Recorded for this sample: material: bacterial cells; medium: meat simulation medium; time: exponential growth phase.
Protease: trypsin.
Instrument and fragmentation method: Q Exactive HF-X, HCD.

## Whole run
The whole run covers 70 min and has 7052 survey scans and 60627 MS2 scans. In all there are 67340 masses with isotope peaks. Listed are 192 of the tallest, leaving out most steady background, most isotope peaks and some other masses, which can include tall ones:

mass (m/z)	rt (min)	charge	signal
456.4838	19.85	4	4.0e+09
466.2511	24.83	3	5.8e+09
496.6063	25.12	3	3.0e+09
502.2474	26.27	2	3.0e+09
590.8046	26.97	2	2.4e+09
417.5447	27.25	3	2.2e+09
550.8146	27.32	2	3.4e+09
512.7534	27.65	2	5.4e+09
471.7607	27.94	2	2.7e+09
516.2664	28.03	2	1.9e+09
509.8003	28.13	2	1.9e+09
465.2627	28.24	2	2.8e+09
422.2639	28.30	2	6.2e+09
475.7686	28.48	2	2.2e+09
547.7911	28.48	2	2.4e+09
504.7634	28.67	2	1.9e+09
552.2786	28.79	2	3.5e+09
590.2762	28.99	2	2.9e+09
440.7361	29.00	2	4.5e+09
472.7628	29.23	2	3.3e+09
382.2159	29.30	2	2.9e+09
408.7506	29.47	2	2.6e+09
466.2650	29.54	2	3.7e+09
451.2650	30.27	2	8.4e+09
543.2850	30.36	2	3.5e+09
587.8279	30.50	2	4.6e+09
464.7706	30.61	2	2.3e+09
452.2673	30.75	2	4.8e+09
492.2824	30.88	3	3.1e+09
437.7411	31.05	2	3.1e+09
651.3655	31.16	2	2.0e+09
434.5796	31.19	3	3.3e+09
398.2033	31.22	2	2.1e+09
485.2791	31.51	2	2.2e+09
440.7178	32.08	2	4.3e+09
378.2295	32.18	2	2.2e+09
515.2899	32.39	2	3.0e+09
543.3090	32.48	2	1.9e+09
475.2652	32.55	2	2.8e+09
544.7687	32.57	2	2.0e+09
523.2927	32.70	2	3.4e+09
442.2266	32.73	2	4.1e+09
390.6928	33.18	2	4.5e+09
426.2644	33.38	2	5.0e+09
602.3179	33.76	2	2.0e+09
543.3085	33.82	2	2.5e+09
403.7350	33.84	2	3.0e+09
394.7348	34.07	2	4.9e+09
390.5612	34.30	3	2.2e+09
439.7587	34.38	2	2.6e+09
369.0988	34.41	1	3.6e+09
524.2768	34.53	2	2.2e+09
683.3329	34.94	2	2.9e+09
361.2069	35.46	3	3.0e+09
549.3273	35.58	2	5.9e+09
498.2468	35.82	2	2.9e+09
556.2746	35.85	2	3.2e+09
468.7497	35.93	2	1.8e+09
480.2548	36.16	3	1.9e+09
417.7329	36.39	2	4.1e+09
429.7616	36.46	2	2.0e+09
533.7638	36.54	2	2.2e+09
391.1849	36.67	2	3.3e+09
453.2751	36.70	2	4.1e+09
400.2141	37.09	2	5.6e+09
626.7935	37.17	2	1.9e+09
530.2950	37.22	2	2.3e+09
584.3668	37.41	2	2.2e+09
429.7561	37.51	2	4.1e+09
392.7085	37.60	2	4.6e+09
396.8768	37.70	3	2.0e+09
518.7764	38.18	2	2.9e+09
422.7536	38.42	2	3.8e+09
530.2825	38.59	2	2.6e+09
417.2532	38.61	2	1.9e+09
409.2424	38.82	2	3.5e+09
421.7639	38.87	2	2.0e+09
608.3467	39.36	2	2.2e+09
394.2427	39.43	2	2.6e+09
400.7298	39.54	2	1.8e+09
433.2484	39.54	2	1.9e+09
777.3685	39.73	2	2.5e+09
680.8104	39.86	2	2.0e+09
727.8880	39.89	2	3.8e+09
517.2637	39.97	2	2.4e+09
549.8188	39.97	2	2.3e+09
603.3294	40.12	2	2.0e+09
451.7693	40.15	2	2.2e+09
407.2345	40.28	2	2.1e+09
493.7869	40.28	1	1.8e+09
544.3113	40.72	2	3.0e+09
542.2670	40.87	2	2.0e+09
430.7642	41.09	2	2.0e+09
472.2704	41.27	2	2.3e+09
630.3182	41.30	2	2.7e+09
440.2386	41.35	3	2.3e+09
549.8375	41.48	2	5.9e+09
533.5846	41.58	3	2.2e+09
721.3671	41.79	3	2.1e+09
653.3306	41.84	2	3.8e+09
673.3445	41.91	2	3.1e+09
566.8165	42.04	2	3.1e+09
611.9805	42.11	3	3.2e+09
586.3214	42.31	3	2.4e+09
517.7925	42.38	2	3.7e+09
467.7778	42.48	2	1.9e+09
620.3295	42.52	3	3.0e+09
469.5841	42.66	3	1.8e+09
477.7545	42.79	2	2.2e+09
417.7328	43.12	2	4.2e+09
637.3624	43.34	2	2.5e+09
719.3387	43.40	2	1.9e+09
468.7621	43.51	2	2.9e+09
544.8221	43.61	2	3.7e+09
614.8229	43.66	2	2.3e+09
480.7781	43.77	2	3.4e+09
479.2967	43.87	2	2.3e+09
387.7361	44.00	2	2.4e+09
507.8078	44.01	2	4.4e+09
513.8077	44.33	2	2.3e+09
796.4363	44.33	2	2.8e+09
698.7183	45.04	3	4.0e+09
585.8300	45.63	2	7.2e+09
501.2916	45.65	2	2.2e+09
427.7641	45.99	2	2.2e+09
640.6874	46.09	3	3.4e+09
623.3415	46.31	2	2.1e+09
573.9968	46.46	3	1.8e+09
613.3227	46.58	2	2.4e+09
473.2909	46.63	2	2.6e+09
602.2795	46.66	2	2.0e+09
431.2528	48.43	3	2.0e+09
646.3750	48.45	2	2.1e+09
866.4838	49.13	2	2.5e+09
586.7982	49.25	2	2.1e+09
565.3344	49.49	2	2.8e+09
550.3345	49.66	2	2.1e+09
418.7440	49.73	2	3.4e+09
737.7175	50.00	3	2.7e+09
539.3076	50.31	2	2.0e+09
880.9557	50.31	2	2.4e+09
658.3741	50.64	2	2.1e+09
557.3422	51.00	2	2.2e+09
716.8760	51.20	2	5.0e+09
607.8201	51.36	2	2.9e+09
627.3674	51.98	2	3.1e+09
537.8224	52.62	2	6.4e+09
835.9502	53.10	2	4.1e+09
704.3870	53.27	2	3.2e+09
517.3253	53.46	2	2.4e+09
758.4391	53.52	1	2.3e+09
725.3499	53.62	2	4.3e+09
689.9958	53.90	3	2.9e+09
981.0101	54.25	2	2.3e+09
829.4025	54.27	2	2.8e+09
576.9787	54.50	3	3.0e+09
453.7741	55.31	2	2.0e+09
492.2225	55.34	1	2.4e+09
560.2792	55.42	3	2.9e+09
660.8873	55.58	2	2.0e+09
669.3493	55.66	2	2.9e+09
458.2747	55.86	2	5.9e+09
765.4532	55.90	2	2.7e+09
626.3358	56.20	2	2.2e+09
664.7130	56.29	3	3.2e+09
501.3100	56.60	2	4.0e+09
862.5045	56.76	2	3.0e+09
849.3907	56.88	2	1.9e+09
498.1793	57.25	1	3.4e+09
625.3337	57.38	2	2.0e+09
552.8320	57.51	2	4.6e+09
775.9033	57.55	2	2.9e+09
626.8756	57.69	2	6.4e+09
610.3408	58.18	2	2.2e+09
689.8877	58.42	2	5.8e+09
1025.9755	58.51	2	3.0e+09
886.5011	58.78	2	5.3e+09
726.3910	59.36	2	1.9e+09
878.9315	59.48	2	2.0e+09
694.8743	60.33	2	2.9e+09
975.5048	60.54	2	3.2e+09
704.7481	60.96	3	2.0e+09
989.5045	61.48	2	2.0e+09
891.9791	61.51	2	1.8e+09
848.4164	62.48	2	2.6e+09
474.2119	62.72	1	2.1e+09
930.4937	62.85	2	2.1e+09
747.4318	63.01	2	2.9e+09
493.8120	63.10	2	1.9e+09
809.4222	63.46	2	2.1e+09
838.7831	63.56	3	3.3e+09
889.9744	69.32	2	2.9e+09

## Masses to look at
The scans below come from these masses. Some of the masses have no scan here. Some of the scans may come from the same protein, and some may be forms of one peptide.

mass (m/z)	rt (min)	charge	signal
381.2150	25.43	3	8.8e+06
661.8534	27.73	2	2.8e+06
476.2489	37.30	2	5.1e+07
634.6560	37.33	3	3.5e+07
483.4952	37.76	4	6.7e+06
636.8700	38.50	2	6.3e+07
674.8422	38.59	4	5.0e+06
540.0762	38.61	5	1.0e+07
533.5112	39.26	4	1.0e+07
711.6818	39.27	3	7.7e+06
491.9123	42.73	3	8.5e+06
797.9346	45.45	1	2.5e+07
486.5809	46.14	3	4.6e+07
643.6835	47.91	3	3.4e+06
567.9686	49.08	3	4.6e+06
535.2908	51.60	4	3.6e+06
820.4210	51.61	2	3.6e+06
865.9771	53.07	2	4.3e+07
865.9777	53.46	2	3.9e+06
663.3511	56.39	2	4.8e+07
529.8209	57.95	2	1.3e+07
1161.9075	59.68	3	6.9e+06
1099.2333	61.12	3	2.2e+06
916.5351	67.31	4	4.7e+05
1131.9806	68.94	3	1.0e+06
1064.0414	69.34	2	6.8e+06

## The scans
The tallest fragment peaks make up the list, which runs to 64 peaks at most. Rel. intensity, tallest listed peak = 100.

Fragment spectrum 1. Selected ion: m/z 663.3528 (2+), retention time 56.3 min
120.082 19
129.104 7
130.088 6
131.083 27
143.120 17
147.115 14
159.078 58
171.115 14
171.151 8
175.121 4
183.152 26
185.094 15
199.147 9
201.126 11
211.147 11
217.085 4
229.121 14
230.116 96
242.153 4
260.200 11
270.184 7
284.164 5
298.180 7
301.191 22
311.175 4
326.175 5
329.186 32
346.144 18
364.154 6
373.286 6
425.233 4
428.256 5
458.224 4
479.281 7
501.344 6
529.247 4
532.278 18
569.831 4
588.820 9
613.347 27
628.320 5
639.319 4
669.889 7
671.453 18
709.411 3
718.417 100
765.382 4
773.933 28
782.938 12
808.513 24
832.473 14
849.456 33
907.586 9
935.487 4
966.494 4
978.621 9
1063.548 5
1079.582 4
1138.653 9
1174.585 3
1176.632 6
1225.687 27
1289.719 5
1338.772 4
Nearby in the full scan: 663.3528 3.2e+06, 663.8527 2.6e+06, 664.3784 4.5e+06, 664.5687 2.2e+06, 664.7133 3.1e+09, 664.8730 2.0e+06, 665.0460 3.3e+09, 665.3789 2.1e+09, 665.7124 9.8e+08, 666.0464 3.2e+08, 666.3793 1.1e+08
Peptide: DTFLPIVSYDR - probable
Protein: LacI family DNA-binding transcriptional regulator (KII88_01885, A0AB35FXQ3)
Peak annotations: imm(F) (120.082); y1 (175.121); b2 (217.085); b3-H2O (346.144); b3 (364.154); y7²⁺ (425.233); y5 (639.319); y7 (849.456)

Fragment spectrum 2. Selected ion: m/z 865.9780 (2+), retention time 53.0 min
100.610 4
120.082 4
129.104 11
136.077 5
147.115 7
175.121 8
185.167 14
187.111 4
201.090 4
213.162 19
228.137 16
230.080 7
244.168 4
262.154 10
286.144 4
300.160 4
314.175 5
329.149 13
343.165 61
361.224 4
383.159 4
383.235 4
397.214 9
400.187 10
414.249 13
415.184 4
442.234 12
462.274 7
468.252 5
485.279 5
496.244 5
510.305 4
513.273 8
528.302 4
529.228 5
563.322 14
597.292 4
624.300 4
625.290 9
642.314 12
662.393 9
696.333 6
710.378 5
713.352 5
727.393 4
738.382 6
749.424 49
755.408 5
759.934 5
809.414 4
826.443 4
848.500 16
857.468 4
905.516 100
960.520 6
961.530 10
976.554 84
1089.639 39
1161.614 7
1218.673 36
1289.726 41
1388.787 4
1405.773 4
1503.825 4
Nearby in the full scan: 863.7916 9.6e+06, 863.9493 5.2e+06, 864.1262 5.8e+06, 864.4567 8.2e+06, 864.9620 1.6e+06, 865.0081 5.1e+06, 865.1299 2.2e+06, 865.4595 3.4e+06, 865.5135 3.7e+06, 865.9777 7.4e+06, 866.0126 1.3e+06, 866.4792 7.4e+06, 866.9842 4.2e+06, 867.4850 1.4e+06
Peptide: LNDVAELAGVSVTTVSR - confident
Protein: LacI family DNA-binding transcriptional regulator (KII88_01885, A0AB35FXQ3)
Peak annotations: y1 (175.121); VS internal (187.111); AE internal (201.090); b2 (228.137); ND internal (230.080); y2 (262.154); DVA internal (286.144); VAE internal (300.160); AEL internal (314.175); NDV internal (329.149); b3 (343.165); y3 (361.224); NDVA internal (400.187); b4 (442.234); y4 (462.274); a5 (485.279); b5-NH3 (496.244); b5 (513.273); y5 (563.322); b6-H2O (624.300); b6-NH3 (625.290); b6 (642.314); y6 (662.393); b7-NH3 (738.382); y7 (749.424); b7 (755.408); b8-NH3 (809.414); b8 (826.443); y8 (848.500); parent-NH3²⁺ (857.468); y9 (905.516); y10 (976.554); y11 (1089.639); y12 (1218.673); y13 (1289.726); y14 (1388.787); y15 (1503.825)

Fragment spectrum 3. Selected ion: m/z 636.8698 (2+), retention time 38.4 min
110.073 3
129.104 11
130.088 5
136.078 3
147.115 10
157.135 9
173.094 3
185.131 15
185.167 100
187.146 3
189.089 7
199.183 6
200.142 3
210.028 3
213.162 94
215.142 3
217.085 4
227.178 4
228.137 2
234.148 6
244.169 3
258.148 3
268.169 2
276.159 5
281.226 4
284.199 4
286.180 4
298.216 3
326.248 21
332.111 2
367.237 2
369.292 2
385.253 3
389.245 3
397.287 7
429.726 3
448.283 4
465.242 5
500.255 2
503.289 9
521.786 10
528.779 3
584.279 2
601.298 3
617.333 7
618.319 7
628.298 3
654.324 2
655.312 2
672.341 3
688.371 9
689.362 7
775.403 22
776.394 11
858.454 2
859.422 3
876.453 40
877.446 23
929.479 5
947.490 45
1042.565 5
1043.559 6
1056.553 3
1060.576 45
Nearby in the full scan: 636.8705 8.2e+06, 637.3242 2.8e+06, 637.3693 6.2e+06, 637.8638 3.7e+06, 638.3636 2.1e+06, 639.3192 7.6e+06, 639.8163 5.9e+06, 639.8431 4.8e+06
Peptide: VIIATSANNIEK - confident
Protein: LacI family DNA-binding transcriptional regulator (KII88_01885, A0AB35FXQ3)
Peak annotations: y1-H2O (129.104); y1-NH3 (130.088); y1 (147.115); IA-CO internal (157.135); AT internal (173.094); IA internal (185.131); a2 (185.167); TS internal (189.089); II-CO internal (199.183); NI-CO internal (200.142); b2 (213.162); II internal (227.178); NI internal (228.137); y2-H2O (258.148); IAT-H2O internal (268.169); y2 (276.159); IAT internal (286.180); IIA internal (298.216); b3 (326.248); a4 (369.292); y3 (389.245); b4 (397.287); y8-H2O²⁺ (429.726); y9-H2O²⁺ (465.242); y4 (503.289); y10-H2O²⁺ (521.786); y5 (617.333); y6 (688.371); y7 (775.403); y8-NH3 (859.422); y8 (876.453); y9-H2O (929.479); y9 (947.490); y10-H2O (1042.565); y10-NH3 (1043.559); y10 (1060.576)

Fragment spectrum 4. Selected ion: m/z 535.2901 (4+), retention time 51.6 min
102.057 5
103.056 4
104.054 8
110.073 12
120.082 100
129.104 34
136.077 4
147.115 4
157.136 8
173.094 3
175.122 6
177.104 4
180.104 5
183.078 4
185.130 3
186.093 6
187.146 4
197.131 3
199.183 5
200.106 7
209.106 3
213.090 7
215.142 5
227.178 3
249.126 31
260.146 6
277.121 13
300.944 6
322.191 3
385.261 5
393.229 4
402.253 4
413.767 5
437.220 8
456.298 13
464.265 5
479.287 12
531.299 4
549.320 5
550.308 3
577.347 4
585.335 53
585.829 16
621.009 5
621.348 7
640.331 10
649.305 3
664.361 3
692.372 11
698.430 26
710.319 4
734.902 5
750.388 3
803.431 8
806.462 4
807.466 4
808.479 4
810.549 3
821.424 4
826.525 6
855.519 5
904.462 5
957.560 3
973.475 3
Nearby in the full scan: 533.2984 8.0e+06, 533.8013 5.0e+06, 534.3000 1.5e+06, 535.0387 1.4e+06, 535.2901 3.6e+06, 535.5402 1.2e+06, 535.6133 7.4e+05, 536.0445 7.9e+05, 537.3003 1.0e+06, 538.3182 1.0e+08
Peptide: FEAAIHALDPDMKIEAPIR via the M+1 peak - confident
Protein: Argininosuccinate synthase (argG, A0AB35FXF0)
Peak annotations: imm(E) (102.057); imm(M) (104.054); imm(H) (110.073); imm(F) (120.082); AI-CO internal (157.136); y1 (175.122); AI internal (185.130); HA internal (209.106); DP internal (213.090); a2 (249.126); MK internal (260.146); b2 (277.121); AIH internal (322.191); y3 (385.261); AAIH internal (393.229); y7²⁺ (413.767); HALD internal (437.220); y4 (456.298); y8²⁺ (479.287); y5 (585.335); y17³⁺ (621.009); y17³⁺ isotope (621.348); y6 (698.430); y13²⁺ (734.902); y14²⁺ (803.431); y7 (826.525); y8 (957.560)

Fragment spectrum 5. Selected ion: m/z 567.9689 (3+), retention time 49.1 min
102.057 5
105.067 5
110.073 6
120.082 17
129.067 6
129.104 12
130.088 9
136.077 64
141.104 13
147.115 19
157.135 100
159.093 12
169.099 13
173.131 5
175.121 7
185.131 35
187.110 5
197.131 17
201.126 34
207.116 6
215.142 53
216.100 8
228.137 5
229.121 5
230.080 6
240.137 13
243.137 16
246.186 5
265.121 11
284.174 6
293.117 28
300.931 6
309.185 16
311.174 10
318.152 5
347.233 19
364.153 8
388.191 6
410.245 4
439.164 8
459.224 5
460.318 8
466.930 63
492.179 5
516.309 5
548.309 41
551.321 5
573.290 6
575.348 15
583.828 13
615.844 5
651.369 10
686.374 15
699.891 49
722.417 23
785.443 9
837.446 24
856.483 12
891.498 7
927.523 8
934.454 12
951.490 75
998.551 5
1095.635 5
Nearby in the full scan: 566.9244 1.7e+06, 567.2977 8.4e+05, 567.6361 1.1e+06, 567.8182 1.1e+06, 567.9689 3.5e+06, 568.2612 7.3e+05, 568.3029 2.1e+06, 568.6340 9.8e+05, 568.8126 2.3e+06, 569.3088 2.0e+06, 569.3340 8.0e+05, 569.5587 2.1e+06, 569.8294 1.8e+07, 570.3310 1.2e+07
Peptide: EIYEAPAAAVLM[Oxidation]AAHK via the M+1 peak - confident
Protein: Argininosuccinate synthase (argG, A0AB35FXF0)
Peak annotations: a1 (102.057); imm(H) (110.073); y1-H2O (129.104); y1-NH3 (130.088); imm(Y) (136.077); y1 (147.115); a2 (215.142); APA internal (240.137); b2 (243.137); y2 (284.174); APAA internal (311.174); YEA internal (364.153); b3-H2O (388.191); PAAAV internal (410.245); y11-CH4SO²⁺ (516.309); y11²⁺ (548.309); y5 (573.290); y12²⁺ (583.828); y6 (686.374); y7 (785.443); y8 (856.483); y9 (927.523); y10 (998.551)

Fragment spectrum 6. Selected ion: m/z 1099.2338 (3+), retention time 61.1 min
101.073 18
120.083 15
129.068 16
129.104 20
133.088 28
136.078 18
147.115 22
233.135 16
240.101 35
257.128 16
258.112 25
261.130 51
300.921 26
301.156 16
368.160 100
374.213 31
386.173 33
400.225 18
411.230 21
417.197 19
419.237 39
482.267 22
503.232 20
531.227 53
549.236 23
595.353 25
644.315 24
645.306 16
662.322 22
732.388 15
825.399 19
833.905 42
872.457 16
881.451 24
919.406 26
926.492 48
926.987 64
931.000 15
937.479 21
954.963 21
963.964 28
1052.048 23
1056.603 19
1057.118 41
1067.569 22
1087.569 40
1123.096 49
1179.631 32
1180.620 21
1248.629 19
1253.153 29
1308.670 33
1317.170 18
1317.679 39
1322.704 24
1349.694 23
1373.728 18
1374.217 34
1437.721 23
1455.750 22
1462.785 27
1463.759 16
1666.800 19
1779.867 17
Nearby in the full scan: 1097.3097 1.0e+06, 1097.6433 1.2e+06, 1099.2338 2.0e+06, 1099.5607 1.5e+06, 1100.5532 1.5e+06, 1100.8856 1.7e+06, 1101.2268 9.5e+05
Peptide: EQQYLQM[Oxidation]LAANQVEGIITSSHNLDIATYK via the M+1 peak - confident
Protein: LacI family DNA-binding transcriptional regulator (KII88_01885, A0AB35FXQ3)
Peak annotations: imm(Q) (101.073); y1-H2O (129.104); imm(Y) (136.078); y1 (147.115); M[Oxidation]L-CO internal (233.135); b2-H2O (240.101); QQ internal (257.128); b2 (258.112); M[Oxidation]L internal (261.130); b3-H2O (368.160); b3 (386.173); y3 (411.230); y4 (482.267); b4-H2O (531.227); b4 (549.236); y5 (595.353); b5-H2O (644.315); b5-NH3 (645.306); b5 (662.322); y16-H2O²⁺ (872.457); b7-H2O (919.406); y17²⁺ (931.000); y19²⁺ (1052.048); y20²⁺ (1087.569); y21²⁺ (1123.096); y22²⁺ (1179.631); y11 (1248.629); y23²⁺ (1253.153); y24-NH3²⁺ (1308.670); y24²⁺ (1317.170); y24²⁺ isotope (1317.679); y12 (1349.694); y25²⁺ (1373.728); y13 (1462.785)

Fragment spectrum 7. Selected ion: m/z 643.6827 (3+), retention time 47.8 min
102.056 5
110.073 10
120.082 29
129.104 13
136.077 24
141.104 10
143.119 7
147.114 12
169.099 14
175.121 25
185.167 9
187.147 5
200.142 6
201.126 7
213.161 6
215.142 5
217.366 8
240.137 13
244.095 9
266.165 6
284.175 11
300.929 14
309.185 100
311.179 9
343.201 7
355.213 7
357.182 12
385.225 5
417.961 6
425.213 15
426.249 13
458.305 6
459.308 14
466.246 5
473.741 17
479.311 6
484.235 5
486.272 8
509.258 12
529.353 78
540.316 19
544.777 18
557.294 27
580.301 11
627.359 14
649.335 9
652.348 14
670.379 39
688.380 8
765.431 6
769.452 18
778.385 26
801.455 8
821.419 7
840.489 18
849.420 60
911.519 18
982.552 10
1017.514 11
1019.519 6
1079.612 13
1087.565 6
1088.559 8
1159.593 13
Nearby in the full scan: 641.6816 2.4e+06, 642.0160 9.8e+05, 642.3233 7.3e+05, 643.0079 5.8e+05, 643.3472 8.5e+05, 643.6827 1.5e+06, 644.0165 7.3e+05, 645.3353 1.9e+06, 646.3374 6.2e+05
Peptide: SREIYEAPAAAVLMAAHK via the M+1 peak - confident
Protein: Argininosuccinate synthase (argG, A0AB35FXF0)
Peak annotations: imm(E) (102.056); imm(H) (110.073); y1-H2O (129.104); imm(Y) (136.077); AP-CO internal (141.104); y1 (147.114); AP internal (169.099); VL-CO internal (185.167); VL internal (213.161); APA internal (240.137); y2-H2O (266.165); y2 (284.175); y3 (355.213); y7²⁺ (385.225); b7²⁺ (425.213); y4 (426.249); b8²⁺ (473.741); b4 (486.272); b9²⁺ (509.258); y11²⁺ (540.316); b10²⁺ (544.777); y5 (557.294); b11²⁺ (580.301); b5 (649.335); y6 (670.379); y7 (769.452); b6 (778.385); a7 (821.419); y8 (840.489); b7 (849.420); y9 (911.519); y10 (982.552); b9 (1017.514); y11 (1079.612); b10 (1088.559); b11 (1159.593)

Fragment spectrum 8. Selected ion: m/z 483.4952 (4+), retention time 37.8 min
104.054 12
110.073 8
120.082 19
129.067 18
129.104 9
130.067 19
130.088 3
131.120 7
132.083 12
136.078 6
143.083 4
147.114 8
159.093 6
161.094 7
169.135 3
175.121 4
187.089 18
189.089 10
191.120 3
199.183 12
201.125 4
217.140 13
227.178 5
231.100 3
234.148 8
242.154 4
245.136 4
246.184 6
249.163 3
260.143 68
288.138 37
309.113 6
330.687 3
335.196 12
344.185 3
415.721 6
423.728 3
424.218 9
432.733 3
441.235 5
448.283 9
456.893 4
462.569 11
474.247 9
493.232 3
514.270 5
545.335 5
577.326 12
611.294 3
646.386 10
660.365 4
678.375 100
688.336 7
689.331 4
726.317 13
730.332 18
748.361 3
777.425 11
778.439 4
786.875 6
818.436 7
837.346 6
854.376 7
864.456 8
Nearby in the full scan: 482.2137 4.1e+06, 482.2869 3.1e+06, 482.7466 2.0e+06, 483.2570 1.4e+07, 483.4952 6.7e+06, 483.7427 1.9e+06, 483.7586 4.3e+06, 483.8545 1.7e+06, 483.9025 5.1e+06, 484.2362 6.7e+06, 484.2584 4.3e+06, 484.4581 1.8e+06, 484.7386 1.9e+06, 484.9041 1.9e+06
Peptide: LLMLSDDDHSNSPTTKR via the M+1 peak - possible
Protein: LacI family DNA-binding transcriptional regulator (KII88_01885, A0AB35FXQ3), if the peptide is right
Peak annotations: imm(M) (104.054); imm(H) (110.073); y1 (175.121); a2 (199.183); b2 (227.178); y9²⁺ (514.270); y13²⁺ (730.332); y14²⁺ (786.875)

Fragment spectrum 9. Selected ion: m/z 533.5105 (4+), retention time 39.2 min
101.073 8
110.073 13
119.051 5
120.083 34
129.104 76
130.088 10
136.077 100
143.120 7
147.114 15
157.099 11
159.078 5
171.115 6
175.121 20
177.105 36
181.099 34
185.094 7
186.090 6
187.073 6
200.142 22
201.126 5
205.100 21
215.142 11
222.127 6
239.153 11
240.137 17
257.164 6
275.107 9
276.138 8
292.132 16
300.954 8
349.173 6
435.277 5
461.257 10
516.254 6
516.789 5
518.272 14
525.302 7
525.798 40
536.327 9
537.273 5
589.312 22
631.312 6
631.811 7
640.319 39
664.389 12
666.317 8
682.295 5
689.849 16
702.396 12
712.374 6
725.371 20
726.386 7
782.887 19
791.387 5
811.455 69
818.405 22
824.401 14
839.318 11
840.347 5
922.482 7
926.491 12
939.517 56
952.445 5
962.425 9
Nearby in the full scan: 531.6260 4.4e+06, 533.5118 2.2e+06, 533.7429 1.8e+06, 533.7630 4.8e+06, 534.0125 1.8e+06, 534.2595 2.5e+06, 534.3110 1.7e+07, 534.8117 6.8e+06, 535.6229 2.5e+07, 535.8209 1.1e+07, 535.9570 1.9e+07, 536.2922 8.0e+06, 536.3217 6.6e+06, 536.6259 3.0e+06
Peptide: YQGFADAVSEHSHLATQNR - confident
Protein: LacI family DNA-binding transcriptional regulator (KII88_01885, A0AB35FXQ3)
Peak annotations: imm(Q) (101.073); imm(H) (110.073); imm(F) (120.083); imm(Y) (136.077); y1 (175.121); b2-NH3 (275.107); GFA internal (276.138); b2 (292.132); y4 (518.272); y5 (589.312); y11-H2O²⁺ (631.312); y11-NH3²⁺ (631.811); y11²⁺ (640.319); b6 (682.295); y12²⁺ (689.849); y6 (702.396); y13²⁺ (725.371); y14²⁺ (782.887); y15²⁺ (818.405); y8 (926.491)
Likely interfering peptide: KQFQTFLR (2+), giving b2 (257.164); y3 (435.277); y4 (536.327); y5 (664.389); y6 (811.455); y7 (939.517)

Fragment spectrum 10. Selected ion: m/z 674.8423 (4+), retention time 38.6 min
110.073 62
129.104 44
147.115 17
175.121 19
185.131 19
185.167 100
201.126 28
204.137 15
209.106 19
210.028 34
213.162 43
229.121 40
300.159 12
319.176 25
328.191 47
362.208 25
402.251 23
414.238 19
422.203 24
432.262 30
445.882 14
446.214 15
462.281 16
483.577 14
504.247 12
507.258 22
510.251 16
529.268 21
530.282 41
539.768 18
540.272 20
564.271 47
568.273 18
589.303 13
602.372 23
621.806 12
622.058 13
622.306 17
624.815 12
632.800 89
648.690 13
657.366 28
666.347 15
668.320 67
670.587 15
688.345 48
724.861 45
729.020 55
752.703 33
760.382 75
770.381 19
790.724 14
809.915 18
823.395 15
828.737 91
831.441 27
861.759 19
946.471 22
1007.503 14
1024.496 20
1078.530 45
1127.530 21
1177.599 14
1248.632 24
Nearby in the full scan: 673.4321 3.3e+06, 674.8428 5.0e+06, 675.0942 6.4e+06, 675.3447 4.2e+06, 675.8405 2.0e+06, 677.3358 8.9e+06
Peptide: LVDIAHENDAVAIAHGSTGHGNDQVR - confident
Protein: Argininosuccinate synthase (argG, A0AB35FXF0)
Peak annotations: imm(H) (110.073); y1 (175.121); IA internal (185.131); a2 (185.167); DI-CO internal (201.126); AH internal (209.106); b2 (213.162); DI internal (229.121); DIA internal (300.159); b3 (328.191); y3 (402.251); y12³⁺ (422.203); y13³⁺ (445.882); y13³⁺ isotope (446.214); y14³⁺ (483.577); b9²⁺ (504.247); y15³⁺ (507.258); b10²⁺ (539.768); b10²⁺ isotope (540.272); y11²⁺ (564.271); b11²⁺ (589.303); y24⁴⁺ (621.806); y24⁴⁺ isotope (622.058); y24⁴⁺ 2nd isotope (622.306); y12²⁺ (632.800); y13²⁺ (668.320); parent-NH3⁴⁺ (670.587); y6 (688.345); y14²⁺ (724.861); y21³⁺ (729.020); y22³⁺ (752.703); y15²⁺ (760.382); y16²⁺ (809.915); y24³⁺ (828.737); y25³⁺ (861.759); y20²⁺ (1024.496); b10 (1078.530); y11 (1127.530); b11 (1177.599); b12 (1248.632)

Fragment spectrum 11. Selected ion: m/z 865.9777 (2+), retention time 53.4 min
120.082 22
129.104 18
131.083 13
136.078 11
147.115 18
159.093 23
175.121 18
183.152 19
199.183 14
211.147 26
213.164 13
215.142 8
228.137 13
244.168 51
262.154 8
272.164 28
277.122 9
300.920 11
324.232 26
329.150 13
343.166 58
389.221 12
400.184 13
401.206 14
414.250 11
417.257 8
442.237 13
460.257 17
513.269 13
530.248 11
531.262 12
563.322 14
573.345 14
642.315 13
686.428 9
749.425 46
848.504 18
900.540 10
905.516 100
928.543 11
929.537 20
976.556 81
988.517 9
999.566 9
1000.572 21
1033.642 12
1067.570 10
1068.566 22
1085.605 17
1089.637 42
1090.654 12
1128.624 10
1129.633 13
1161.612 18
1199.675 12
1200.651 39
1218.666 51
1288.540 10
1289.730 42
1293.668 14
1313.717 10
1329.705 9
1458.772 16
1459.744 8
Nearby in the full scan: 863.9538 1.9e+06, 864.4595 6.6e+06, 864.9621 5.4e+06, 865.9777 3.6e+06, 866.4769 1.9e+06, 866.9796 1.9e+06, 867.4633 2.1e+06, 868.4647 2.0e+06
The same precursor as scan 2 and at about the same time. Recurring here: scan 2's y1, y2, y5, y7, y9, y10, y11 and y13.
Peptide: LNDVAELAGVSVTTVSR - confident
Protein: LacI family DNA-binding transcriptional regulator (KII88_01885, A0AB35FXQ3)
Peak annotations: y1 (175.121); b2 (228.137); y2 (262.154); NDV internal (329.150); b3 (343.166); NDVA internal (400.184); b4 (442.237); b5 (513.269); y5 (563.322); b6 (642.315); y7 (749.425); y9 (905.516); y10 (976.556); y11 (1089.637); y13 (1289.730)

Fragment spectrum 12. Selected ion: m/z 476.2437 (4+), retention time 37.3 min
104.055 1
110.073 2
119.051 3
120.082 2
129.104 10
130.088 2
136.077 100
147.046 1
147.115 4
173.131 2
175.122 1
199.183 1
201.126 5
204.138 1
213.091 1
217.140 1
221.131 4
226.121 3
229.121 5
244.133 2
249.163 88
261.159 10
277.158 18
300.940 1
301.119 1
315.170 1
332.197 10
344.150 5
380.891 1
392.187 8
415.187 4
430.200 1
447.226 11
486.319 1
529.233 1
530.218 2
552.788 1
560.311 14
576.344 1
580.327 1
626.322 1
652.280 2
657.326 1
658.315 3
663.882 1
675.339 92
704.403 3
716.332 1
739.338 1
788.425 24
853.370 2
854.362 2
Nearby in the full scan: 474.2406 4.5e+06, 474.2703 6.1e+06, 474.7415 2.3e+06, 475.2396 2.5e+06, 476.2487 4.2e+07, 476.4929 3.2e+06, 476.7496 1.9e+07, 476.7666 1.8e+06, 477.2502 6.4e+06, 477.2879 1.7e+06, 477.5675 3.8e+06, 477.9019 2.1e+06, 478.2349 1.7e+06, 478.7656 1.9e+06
Peptide: KLLMLSDDDHSNSPTTK - possible
Protein: LacI family DNA-binding transcriptional regulator (KII88_01885, A0AB35FXQ3), if the peptide is right
Peak annotations: imm(M) (104.055); imm(H) (110.073); y1-H2O (129.104); y1-NH3 (130.088); y1 (147.115); y6-H2O²⁺ (315.170); b4 (486.319); y12²⁺ (652.280)

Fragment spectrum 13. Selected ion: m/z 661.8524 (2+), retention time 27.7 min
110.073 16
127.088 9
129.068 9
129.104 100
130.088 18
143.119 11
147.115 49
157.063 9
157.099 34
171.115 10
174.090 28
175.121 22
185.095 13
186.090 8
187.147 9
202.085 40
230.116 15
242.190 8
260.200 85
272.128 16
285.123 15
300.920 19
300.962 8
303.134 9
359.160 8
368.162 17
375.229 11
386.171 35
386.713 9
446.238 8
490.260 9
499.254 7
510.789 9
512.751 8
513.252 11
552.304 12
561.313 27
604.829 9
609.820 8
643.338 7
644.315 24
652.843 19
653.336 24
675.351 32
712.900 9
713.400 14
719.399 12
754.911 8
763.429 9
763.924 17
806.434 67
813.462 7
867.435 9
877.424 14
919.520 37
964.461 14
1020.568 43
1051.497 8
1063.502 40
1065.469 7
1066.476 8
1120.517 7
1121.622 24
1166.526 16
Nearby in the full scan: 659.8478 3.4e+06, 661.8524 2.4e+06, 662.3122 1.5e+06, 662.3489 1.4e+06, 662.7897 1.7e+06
Peptide: NSTTISTKDDIK - confident
Protein: LacI family DNA-binding transcriptional regulator (KII88_01885, A0AB35FXQ3)
Peak annotations: y1-H2O (129.104); y1-NH3 (130.088); y1 (147.115); a2 (174.090); b2 (202.085); y2-H2O (242.190); y2 (260.200); b3-H2O (285.123); b3 (303.134); KDD internal (359.160); y3 (375.229); b4-H2O (386.171); y4 (490.260); b5-H2O (499.254); y9²⁺ (510.789); y10-H2O²⁺ (552.304); y10²⁺ (561.313); y11²⁺ (604.829); parent-H2O²⁺ (652.843); parent-NH3²⁺ (653.336); y6 (719.399); y7 (806.434); y8 (919.520); y9 (1020.568); b10 (1063.502); y10 (1121.622)

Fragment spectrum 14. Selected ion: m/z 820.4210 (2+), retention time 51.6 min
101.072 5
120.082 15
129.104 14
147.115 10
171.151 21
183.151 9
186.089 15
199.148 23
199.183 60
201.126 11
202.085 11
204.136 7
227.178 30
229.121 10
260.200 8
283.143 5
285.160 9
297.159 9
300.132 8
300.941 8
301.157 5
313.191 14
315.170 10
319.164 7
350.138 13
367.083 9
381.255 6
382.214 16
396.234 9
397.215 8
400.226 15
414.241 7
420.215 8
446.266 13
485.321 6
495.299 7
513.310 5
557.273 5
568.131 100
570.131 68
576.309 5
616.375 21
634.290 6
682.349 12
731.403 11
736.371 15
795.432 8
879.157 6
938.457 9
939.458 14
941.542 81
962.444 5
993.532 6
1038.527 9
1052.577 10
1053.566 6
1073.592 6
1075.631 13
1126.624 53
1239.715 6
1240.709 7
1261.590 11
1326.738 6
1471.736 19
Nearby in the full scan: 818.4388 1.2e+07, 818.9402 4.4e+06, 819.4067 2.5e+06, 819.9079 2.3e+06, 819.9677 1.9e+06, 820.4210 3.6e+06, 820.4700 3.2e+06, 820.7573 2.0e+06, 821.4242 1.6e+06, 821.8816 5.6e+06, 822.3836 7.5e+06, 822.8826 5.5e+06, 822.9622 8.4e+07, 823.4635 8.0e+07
Peptide: none found

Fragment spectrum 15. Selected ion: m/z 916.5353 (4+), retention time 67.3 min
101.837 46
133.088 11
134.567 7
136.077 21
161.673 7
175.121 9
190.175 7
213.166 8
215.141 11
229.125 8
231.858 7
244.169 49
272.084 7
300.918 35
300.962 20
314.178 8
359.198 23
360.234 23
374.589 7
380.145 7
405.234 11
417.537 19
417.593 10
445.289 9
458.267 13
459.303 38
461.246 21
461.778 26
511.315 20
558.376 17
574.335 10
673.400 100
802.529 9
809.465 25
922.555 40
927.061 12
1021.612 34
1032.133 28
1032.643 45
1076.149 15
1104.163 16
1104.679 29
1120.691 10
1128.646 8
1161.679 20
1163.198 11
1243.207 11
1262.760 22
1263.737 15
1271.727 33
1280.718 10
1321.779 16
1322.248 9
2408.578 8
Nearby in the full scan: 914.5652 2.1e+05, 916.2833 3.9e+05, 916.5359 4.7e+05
Peptide: IRVPEDVIVVGYDGSPIVQLLHPDLPTIIQPIR via the M+1 peak - probable
Protein: LacI family DNA-binding transcriptional regulator (KII88_01885, A0AB35FXQ3)
Peak annotations: imm(Y) (136.077); y1 (175.121); b7²⁺ (405.234); b8²⁺ (461.778); b9²⁺ (511.315); b7 (809.465); b8 (922.555); y16²⁺ (927.061); b9 (1021.612); y18²⁺ (1032.133); y18²⁺ isotope (1032.643); y20²⁺ (1104.163); b10 (1120.691); y21²⁺ (1161.679); y22²⁺ (1243.207); y11 (1262.760); y23²⁺ (1271.727)

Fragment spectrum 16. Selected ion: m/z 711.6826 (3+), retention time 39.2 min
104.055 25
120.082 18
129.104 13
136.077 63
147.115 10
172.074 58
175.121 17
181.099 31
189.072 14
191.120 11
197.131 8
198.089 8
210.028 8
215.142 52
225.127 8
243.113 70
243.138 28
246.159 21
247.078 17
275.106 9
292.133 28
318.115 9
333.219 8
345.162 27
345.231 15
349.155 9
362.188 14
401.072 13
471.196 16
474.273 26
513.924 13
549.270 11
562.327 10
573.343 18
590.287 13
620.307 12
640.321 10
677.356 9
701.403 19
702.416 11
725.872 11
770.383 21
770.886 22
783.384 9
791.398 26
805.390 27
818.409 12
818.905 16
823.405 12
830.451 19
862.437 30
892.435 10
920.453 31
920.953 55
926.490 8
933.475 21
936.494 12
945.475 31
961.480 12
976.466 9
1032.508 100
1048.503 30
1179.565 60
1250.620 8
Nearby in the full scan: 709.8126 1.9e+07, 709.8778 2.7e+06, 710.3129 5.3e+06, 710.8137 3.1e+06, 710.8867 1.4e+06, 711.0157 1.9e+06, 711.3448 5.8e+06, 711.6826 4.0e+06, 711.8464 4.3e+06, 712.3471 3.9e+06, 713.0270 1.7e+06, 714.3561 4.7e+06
Peptide: YQGFADAVSEHSHLATQNR via the M+2 peak - likely; alternatively YQGFADAVSEHSHLATQN[Deamidated]R via the M+1 peak - unlikely
Protein: LacI family DNA-binding transcriptional regulator (KII88_01885, A0AB35FXQ3), if the peptide is right
Peak annotations for the first candidate: imm(F) (120.082); imm(Y) (136.077); y1 (175.121); b2-NH3 (275.106); b2 (292.133); b3 (349.155); y11²⁺ (640.321); y15²⁺ (818.409); y15²⁺ isotope (818.905); y17²⁺ (920.453); y17²⁺ isotope (920.953); y8 (926.490)

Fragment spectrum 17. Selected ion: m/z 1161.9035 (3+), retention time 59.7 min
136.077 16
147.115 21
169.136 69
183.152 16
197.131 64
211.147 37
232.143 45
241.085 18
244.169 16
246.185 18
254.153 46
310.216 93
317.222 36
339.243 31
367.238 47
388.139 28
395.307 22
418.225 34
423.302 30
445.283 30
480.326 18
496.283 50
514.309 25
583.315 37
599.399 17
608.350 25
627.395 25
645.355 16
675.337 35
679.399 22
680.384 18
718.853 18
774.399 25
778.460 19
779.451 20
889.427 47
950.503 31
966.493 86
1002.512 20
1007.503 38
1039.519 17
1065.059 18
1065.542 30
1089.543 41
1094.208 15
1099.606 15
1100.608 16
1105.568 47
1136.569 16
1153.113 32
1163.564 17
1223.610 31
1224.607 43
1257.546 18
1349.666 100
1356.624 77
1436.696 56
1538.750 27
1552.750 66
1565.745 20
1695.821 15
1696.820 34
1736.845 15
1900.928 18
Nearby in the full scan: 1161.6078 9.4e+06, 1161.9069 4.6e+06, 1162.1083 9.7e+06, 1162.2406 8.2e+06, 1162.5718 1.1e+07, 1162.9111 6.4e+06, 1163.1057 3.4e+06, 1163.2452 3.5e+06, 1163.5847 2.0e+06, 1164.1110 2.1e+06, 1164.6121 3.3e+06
Peptide: EEEIAYAAEHNVPVPVGLESPYSIDENLWGR - probable
Protein: Argininosuccinate synthase (argG, A0AB35FXF0)
Peak annotations: imm(Y) (136.077); VP-CO internal (169.136); VP internal (197.131); y2 (232.143); b2-H2O (241.085); PVG internal (254.153); PVGL internal (367.238); b3 (388.139); y3 (418.225); PVGLE internal (496.283); PVGLES internal (583.315); y5 (645.355); y11²⁺ (675.337); y12²⁺ (718.853); y6 (774.399); y7 (889.427); y17²⁺ (966.493); y8 (1002.512); y18-NH3²⁺ (1007.503); y9 (1089.543); y20-NH3²⁺ (1105.568); b11 (1257.546); y11 (1349.666); b12 (1356.624); y12 (1436.696); b14 (1552.750); y13 (1565.745)
Likely interfering peptide: IPVLGFGTWQSADGDVAYQAVK (2+), giving y1 (147.115); b2 (211.147); y2 (246.185); b3 (310.216); y3 (317.222); b4 (423.302); y4 (445.283); b5 (480.326); y5 (608.350); b6 (627.395); y7 (778.460); y9 (950.503); y10 (1065.542); b10 (1099.606); y11 (1136.569); y12 (1223.610); y16 (1695.821)

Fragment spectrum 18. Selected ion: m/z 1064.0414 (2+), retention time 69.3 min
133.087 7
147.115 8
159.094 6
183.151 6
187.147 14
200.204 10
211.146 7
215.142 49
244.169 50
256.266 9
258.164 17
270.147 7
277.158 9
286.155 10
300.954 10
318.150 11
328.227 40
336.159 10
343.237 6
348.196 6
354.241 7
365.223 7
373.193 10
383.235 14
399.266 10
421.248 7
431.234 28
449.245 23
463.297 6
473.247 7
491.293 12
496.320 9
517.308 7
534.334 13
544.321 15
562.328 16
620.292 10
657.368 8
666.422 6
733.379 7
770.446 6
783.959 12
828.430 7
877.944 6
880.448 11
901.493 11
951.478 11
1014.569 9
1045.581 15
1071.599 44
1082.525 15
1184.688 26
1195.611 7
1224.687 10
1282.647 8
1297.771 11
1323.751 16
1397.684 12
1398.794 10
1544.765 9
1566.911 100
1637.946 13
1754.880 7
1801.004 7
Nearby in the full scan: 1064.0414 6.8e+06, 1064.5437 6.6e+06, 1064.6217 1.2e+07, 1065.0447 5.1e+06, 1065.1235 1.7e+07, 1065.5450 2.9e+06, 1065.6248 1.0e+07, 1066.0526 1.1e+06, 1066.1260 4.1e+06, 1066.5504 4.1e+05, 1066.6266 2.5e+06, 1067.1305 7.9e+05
Peptide: WVSPLFDSLMAFIDETQK - confident
Protein: Argininosuccinate synthase (argG, A0AB35FXF0)
Peak annotations: y1 (147.115); imm(W) (159.094); a2 (258.164); b2 (286.155); b3 (373.193); y5 (620.292); y6 (733.379); y15²⁺ (877.944); y7 (880.448); y8 (951.478); y9 (1082.525); y10 (1195.611); y11 (1282.647); y12 (1397.684); y15 (1754.880)

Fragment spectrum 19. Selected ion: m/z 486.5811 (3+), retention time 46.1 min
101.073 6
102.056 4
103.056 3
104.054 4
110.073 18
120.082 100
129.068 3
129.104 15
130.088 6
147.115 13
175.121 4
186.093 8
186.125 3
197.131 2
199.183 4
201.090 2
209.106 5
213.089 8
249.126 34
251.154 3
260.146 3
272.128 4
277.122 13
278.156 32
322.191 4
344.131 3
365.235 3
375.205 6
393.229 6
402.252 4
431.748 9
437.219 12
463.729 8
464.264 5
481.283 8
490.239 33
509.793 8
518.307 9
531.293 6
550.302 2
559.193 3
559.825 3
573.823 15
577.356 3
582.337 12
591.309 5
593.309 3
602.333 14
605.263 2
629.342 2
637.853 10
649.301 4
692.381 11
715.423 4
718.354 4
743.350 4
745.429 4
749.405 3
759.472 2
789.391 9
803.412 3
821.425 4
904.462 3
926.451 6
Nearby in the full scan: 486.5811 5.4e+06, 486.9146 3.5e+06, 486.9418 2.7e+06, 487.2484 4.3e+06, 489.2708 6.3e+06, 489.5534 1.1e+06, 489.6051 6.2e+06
Peptide: FEAAIHALDPDMK - confident
Protein: Argininosuccinate synthase (argG, A0AB35FXF0)
Peak annotations: imm(E) (102.056); imm(M) (104.054); imm(H) (110.073); imm(F) (120.082); y1-H2O (129.104); y1-NH3 (130.088); y1 (147.115); EA internal (201.090); HA internal (209.106); DP internal (213.089); a2 (249.126); IH internal (251.154); y2-H2O (260.146); EAA internal (272.128); b2 (277.122); y2 (278.156); AIH internal (322.191); PDM internal (344.131); AAIH internal (393.229); HALD internal (437.219); y8²⁺ (463.729); y4 (490.239); y11²⁺ (591.309); y5 (605.263); y6 (718.354); y7 (789.391); y8 (926.451)

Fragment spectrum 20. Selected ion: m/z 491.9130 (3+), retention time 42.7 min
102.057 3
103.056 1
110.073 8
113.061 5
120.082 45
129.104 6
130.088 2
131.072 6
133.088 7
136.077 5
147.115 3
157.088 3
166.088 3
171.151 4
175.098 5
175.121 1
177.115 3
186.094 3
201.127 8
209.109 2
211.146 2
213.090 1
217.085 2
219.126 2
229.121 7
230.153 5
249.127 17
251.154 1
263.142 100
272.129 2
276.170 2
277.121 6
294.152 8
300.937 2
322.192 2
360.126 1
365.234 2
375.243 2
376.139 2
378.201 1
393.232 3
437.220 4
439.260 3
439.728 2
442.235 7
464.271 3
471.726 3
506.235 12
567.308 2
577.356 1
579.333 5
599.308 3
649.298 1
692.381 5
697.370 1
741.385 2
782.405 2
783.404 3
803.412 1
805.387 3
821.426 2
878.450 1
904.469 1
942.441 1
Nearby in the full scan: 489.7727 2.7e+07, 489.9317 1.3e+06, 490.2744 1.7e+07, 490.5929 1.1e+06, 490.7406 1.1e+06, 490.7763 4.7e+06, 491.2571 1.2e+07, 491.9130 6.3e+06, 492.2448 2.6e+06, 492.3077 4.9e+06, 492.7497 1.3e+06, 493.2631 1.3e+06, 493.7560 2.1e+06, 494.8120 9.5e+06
Against scan 19, the neutral mass is about 16.00 Da heavier. Recurring here: scan 19's b2 and y1. Shifted by that mass, divided by the ion's charge: scan 19's y2 to 294.152, y4 to 506.235, y7 to 805.387, y8 to 942.441, y8²⁺ to 471.726.
Peptide: FEAAIHALDPDM[Oxidation]K - confident
Protein: Argininosuccinate synthase (argG, A0AB35FXF0)
Peak annotations: imm(E) (102.057); imm(H) (110.073); imm(F) (120.082); y1-H2O (129.104); y1-NH3 (130.088); y1 (147.115); y2-CH4SO (230.153); a2 (249.127); EAA internal (272.129); b2 (277.121); y2 (294.152); AIH internal (322.192); PDM[Oxidation] internal (360.126); AAIH internal (393.232); HALD internal (437.220); y8-CH4SO²⁺ (439.728); y4-CH4SO (442.235); y8²⁺ (471.726); y4 (506.235); y11-CH4SO²⁺ (567.308); y11²⁺ (599.308); y7-CH4SO (741.385); y7 (805.387); y8-CH4SO (878.450); y8 (942.441)

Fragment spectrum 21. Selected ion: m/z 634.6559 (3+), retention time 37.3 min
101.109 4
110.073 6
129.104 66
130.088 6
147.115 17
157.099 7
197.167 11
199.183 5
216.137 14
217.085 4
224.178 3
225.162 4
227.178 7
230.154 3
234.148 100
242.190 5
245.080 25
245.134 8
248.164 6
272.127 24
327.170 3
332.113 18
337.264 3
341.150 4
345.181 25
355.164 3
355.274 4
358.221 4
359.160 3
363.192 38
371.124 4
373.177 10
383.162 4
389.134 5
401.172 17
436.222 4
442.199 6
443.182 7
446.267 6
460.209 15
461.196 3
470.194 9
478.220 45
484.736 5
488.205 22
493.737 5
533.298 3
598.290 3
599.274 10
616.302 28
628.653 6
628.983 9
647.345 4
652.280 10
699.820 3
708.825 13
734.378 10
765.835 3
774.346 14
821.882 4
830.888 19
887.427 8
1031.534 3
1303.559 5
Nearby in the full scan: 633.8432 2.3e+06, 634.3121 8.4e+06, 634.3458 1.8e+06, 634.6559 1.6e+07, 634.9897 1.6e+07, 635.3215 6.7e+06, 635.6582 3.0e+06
Peptide: KLLMLSDDDHSNSPTTK - confident
Protein: LacI family DNA-binding transcriptional regulator (KII88_01885, A0AB35FXQ3)
Peak annotations: a1 (101.109); imm(H) (110.073); y1-H2O (129.104); y1-NH3 (130.088); y1 (147.115); b2-H2O (224.178); b2-NH3 (225.162); y2-H2O (230.154); b2 (242.190); y2 (248.164); b3-H2O (337.264); b3 (355.274); LLM internal (358.221); y8²⁺ (436.222); y4 (446.267); y9-H2O²⁺ (484.736); y9²⁺ (493.737); y5 (533.298); parent-H2O³⁺ (628.653); parent-NH3³⁺ (628.983); y6 (647.345); y12²⁺ (652.280); y13-H2O²⁺ (699.820); y13²⁺ (708.825); y7 (734.378); y14-NH3²⁺ (765.835); y14²⁺ (774.346); y15-H2O²⁺ (821.882); y15²⁺ (830.888); y16²⁺ (887.427); y12 (1303.559)

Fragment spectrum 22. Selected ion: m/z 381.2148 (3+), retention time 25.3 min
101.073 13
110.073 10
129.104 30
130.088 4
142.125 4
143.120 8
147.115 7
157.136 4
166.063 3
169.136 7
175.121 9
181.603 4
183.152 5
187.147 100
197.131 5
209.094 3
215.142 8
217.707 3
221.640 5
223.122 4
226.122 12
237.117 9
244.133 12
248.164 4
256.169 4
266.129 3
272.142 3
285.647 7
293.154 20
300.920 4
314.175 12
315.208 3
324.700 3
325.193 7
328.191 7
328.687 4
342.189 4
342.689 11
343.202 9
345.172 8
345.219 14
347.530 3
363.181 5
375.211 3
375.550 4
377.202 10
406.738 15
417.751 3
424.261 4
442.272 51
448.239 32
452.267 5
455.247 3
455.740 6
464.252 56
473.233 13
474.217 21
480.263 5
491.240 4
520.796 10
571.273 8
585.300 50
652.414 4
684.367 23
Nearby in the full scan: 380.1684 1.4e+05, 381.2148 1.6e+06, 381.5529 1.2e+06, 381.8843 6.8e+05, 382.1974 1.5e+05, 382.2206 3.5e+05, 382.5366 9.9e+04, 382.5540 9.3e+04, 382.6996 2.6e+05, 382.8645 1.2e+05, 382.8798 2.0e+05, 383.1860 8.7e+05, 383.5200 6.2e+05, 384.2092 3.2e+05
Peptide: TIDKVHAAMR - confident
Protein: LacI family DNA-binding transcriptional regulator (KII88_01885, A0AB35FXQ3)
Peak annotations: imm(H) (110.073); y1 (175.121); a2 (187.147); b2-H2O (197.131); b2 (215.142); DK internal (244.133); y5²⁺ (293.154); y6²⁺ (342.689); DKV internal (343.202); y9³⁺ (347.530); parent-H2O³⁺ (375.211); y3 (377.202); y7²⁺ (406.738); y4 (448.239); y8-H2O²⁺ (455.247); y8-NH3²⁺ (455.740); y8²⁺ (464.252); DKVH internal (480.263); y9²⁺ (520.796); y5 (585.300); y6 (684.367)

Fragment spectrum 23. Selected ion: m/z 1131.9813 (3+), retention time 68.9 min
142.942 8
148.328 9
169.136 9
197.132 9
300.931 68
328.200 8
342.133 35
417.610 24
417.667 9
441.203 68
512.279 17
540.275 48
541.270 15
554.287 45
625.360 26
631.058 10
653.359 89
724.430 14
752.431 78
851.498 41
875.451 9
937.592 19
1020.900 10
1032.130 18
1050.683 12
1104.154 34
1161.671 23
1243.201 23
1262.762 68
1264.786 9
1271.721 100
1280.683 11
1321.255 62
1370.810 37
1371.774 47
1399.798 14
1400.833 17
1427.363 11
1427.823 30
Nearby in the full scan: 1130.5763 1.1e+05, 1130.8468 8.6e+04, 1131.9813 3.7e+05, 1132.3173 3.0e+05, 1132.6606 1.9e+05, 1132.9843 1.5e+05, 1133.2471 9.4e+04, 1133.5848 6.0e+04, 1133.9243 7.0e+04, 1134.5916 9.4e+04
Peptide: VPEDVIVVGYDGSPIVQLLHPDLPTIIQPIR via the M+1 peak - probable
Protein: LacI family DNA-binding transcriptional regulator (KII88_01885, A0AB35FXQ3)
Peak annotations: a2 (169.136); b2 (197.132); PED internal (342.133); b4 (441.203); a5 (512.279); b5 (540.275); PEDVI internal (554.287); a6 (625.360); b6 (653.359); a7 (724.430); b7 (752.431); b8 (851.498); y8 (937.592); y18²⁺ (1032.130); y9 (1050.683); y20²⁺ (1104.154); y21²⁺ (1161.671); y22²⁺ (1243.201); y11 (1262.762); y23²⁺ (1271.721); y24²⁺ (1321.255); y25²⁺ (1370.810); y12 (1399.798)

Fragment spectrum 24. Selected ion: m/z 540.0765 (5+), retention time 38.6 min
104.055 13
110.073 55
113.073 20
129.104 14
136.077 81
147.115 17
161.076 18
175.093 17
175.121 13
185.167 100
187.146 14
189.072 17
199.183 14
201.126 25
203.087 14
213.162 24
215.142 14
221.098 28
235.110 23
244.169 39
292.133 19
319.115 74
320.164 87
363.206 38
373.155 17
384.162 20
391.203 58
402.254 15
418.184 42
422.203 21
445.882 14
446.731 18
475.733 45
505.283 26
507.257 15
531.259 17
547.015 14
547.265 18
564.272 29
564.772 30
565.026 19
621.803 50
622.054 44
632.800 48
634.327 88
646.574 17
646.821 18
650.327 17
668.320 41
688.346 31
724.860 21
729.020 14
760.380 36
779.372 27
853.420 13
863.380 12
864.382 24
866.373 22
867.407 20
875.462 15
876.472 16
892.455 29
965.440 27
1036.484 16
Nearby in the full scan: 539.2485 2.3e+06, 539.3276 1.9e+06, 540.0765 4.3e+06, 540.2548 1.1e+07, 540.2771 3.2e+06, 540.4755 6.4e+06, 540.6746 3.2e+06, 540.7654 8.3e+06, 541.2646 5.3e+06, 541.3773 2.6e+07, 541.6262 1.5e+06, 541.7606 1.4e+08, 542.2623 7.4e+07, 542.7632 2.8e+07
Same neutral mass as scan 10, at another charge and at about the same time. The peaks in common include scan 10's y12²⁺, y12³⁺, y13²⁺, y13³⁺, y14²⁺, y15²⁺, y15³⁺ and y21³⁺.
Peptide: LVDIAHENDAVAIAHGSTGHGNDQVR - probable
Protein: Argininosuccinate synthase (argG, A0AB35FXF0)
Peak annotations: imm(H) (110.073); y1 (175.121); a2 (185.167); b2 (213.162); y3 (402.254); y12³⁺ (422.203); y13³⁺ (445.882); b8²⁺ (446.731); y15³⁺ (507.257); b10-NH3²⁺ (531.259); y11²⁺ (564.272); y11²⁺ isotope (564.772); y12²⁺ (632.800); y13²⁺ (668.320); y6 (688.346); y14²⁺ (724.860); y21³⁺ (729.020); y15²⁺ (760.380); b8 (892.455)

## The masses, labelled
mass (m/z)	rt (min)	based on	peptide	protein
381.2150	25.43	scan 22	TIDKVHAAMR	LacI family DNA-binding transcriptional regulator (A0AB35FXQ3)
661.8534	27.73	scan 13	NSTTISTKDDIK	LacI family DNA-binding transcriptional regulator (A0AB35FXQ3)
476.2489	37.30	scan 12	KLLMLSDDDHSNSPTTK (uncertain)	LacI family DNA-binding transcriptional regulator (A0AB35FXQ3), if the peptide is right
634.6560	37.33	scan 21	KLLMLSDDDHSNSPTTK	LacI family DNA-binding transcriptional regulator (A0AB35FXQ3)
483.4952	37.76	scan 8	LLMLSDDDHSNSPTTKR via the M+1 peak (uncertain)	LacI family DNA-binding transcriptional regulator (A0AB35FXQ3), if the peptide is right
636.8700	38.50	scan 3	VIIATSANNIEK	LacI family DNA-binding transcriptional regulator (A0AB35FXQ3)
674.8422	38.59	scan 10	LVDIAHENDAVAIAHGSTGHGNDQVR	argG
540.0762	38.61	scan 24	LVDIAHENDAVAIAHGSTGHGNDQVR	argG
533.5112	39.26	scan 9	YQGFADAVSEHSHLATQNR	LacI family DNA-binding transcriptional regulator (A0AB35FXQ3)
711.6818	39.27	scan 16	YQGFADAVSEHSHLATQNR via the M+2 peak (uncertain)	LacI family DNA-binding transcriptional regulator (A0AB35FXQ3), if the peptide is right
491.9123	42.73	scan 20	FEAAIHALDPDM[Oxidation]K	argG
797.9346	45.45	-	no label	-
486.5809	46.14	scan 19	FEAAIHALDPDMK	argG
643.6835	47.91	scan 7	SREIYEAPAAAVLMAAHK via the M+1 peak	argG
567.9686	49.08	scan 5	EIYEAPAAAVLM[Oxidation]AAHK via the M+1 peak	argG
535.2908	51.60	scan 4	FEAAIHALDPDMKIEAPIR via the M+1 peak	argG
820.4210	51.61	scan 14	no label	-
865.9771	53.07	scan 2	LNDVAELAGVSVTTVSR	LacI family DNA-binding transcriptional regulator (A0AB35FXQ3)
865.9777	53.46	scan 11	LNDVAELAGVSVTTVSR	LacI family DNA-binding transcriptional regulator (A0AB35FXQ3)
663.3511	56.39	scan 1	DTFLPIVSYDR	LacI family DNA-binding transcriptional regulator (A0AB35FXQ3)
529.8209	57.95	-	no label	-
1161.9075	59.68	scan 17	EEEIAYAAEHNVPVPVGLESPYSIDENLWGR	argG
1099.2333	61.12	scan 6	EQQYLQM[Oxidation]LAANQVEGIITSSHNLDIATYK via the M+1 peak	LacI family DNA-binding transcriptional regulator (A0AB35FXQ3)
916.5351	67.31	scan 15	IRVPEDVIVVGYDGSPIVQLLHPDLPTIIQPIR via the M+1 peak	LacI family DNA-binding transcriptional regulator (A0AB35FXQ3)
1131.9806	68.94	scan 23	VPEDVIVVGYDGSPIVQLLHPDLPTIIQPIR via the M+1 peak	LacI family DNA-binding transcriptional regulator (A0AB35FXQ3)
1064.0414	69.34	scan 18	WVSPLFDSLMAFIDETQK	argG

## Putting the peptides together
- Scans 1, 2, 3, 6, 9, 11, 13, 15, 21, 22 and 23: 10 peptides of LacI family DNA-binding transcriptional regulator (KII88_01885, A0AB35FXQ3). These scans cover residues 5-21, 33-42, 93-144, 175-191, 193-223 and 257-289 of its 322 residues. Scans 8, 12 and 16 may belong here too.
- Scans 4, 5, 7, 10, 17, 18, 19, 20 and 24: 7 peptides of Argininosuccinate synthase (argG, A0AB35FXF0). These scans cover residues 101-145, 152-182, 267-284 and 315-332 of its 408 residues.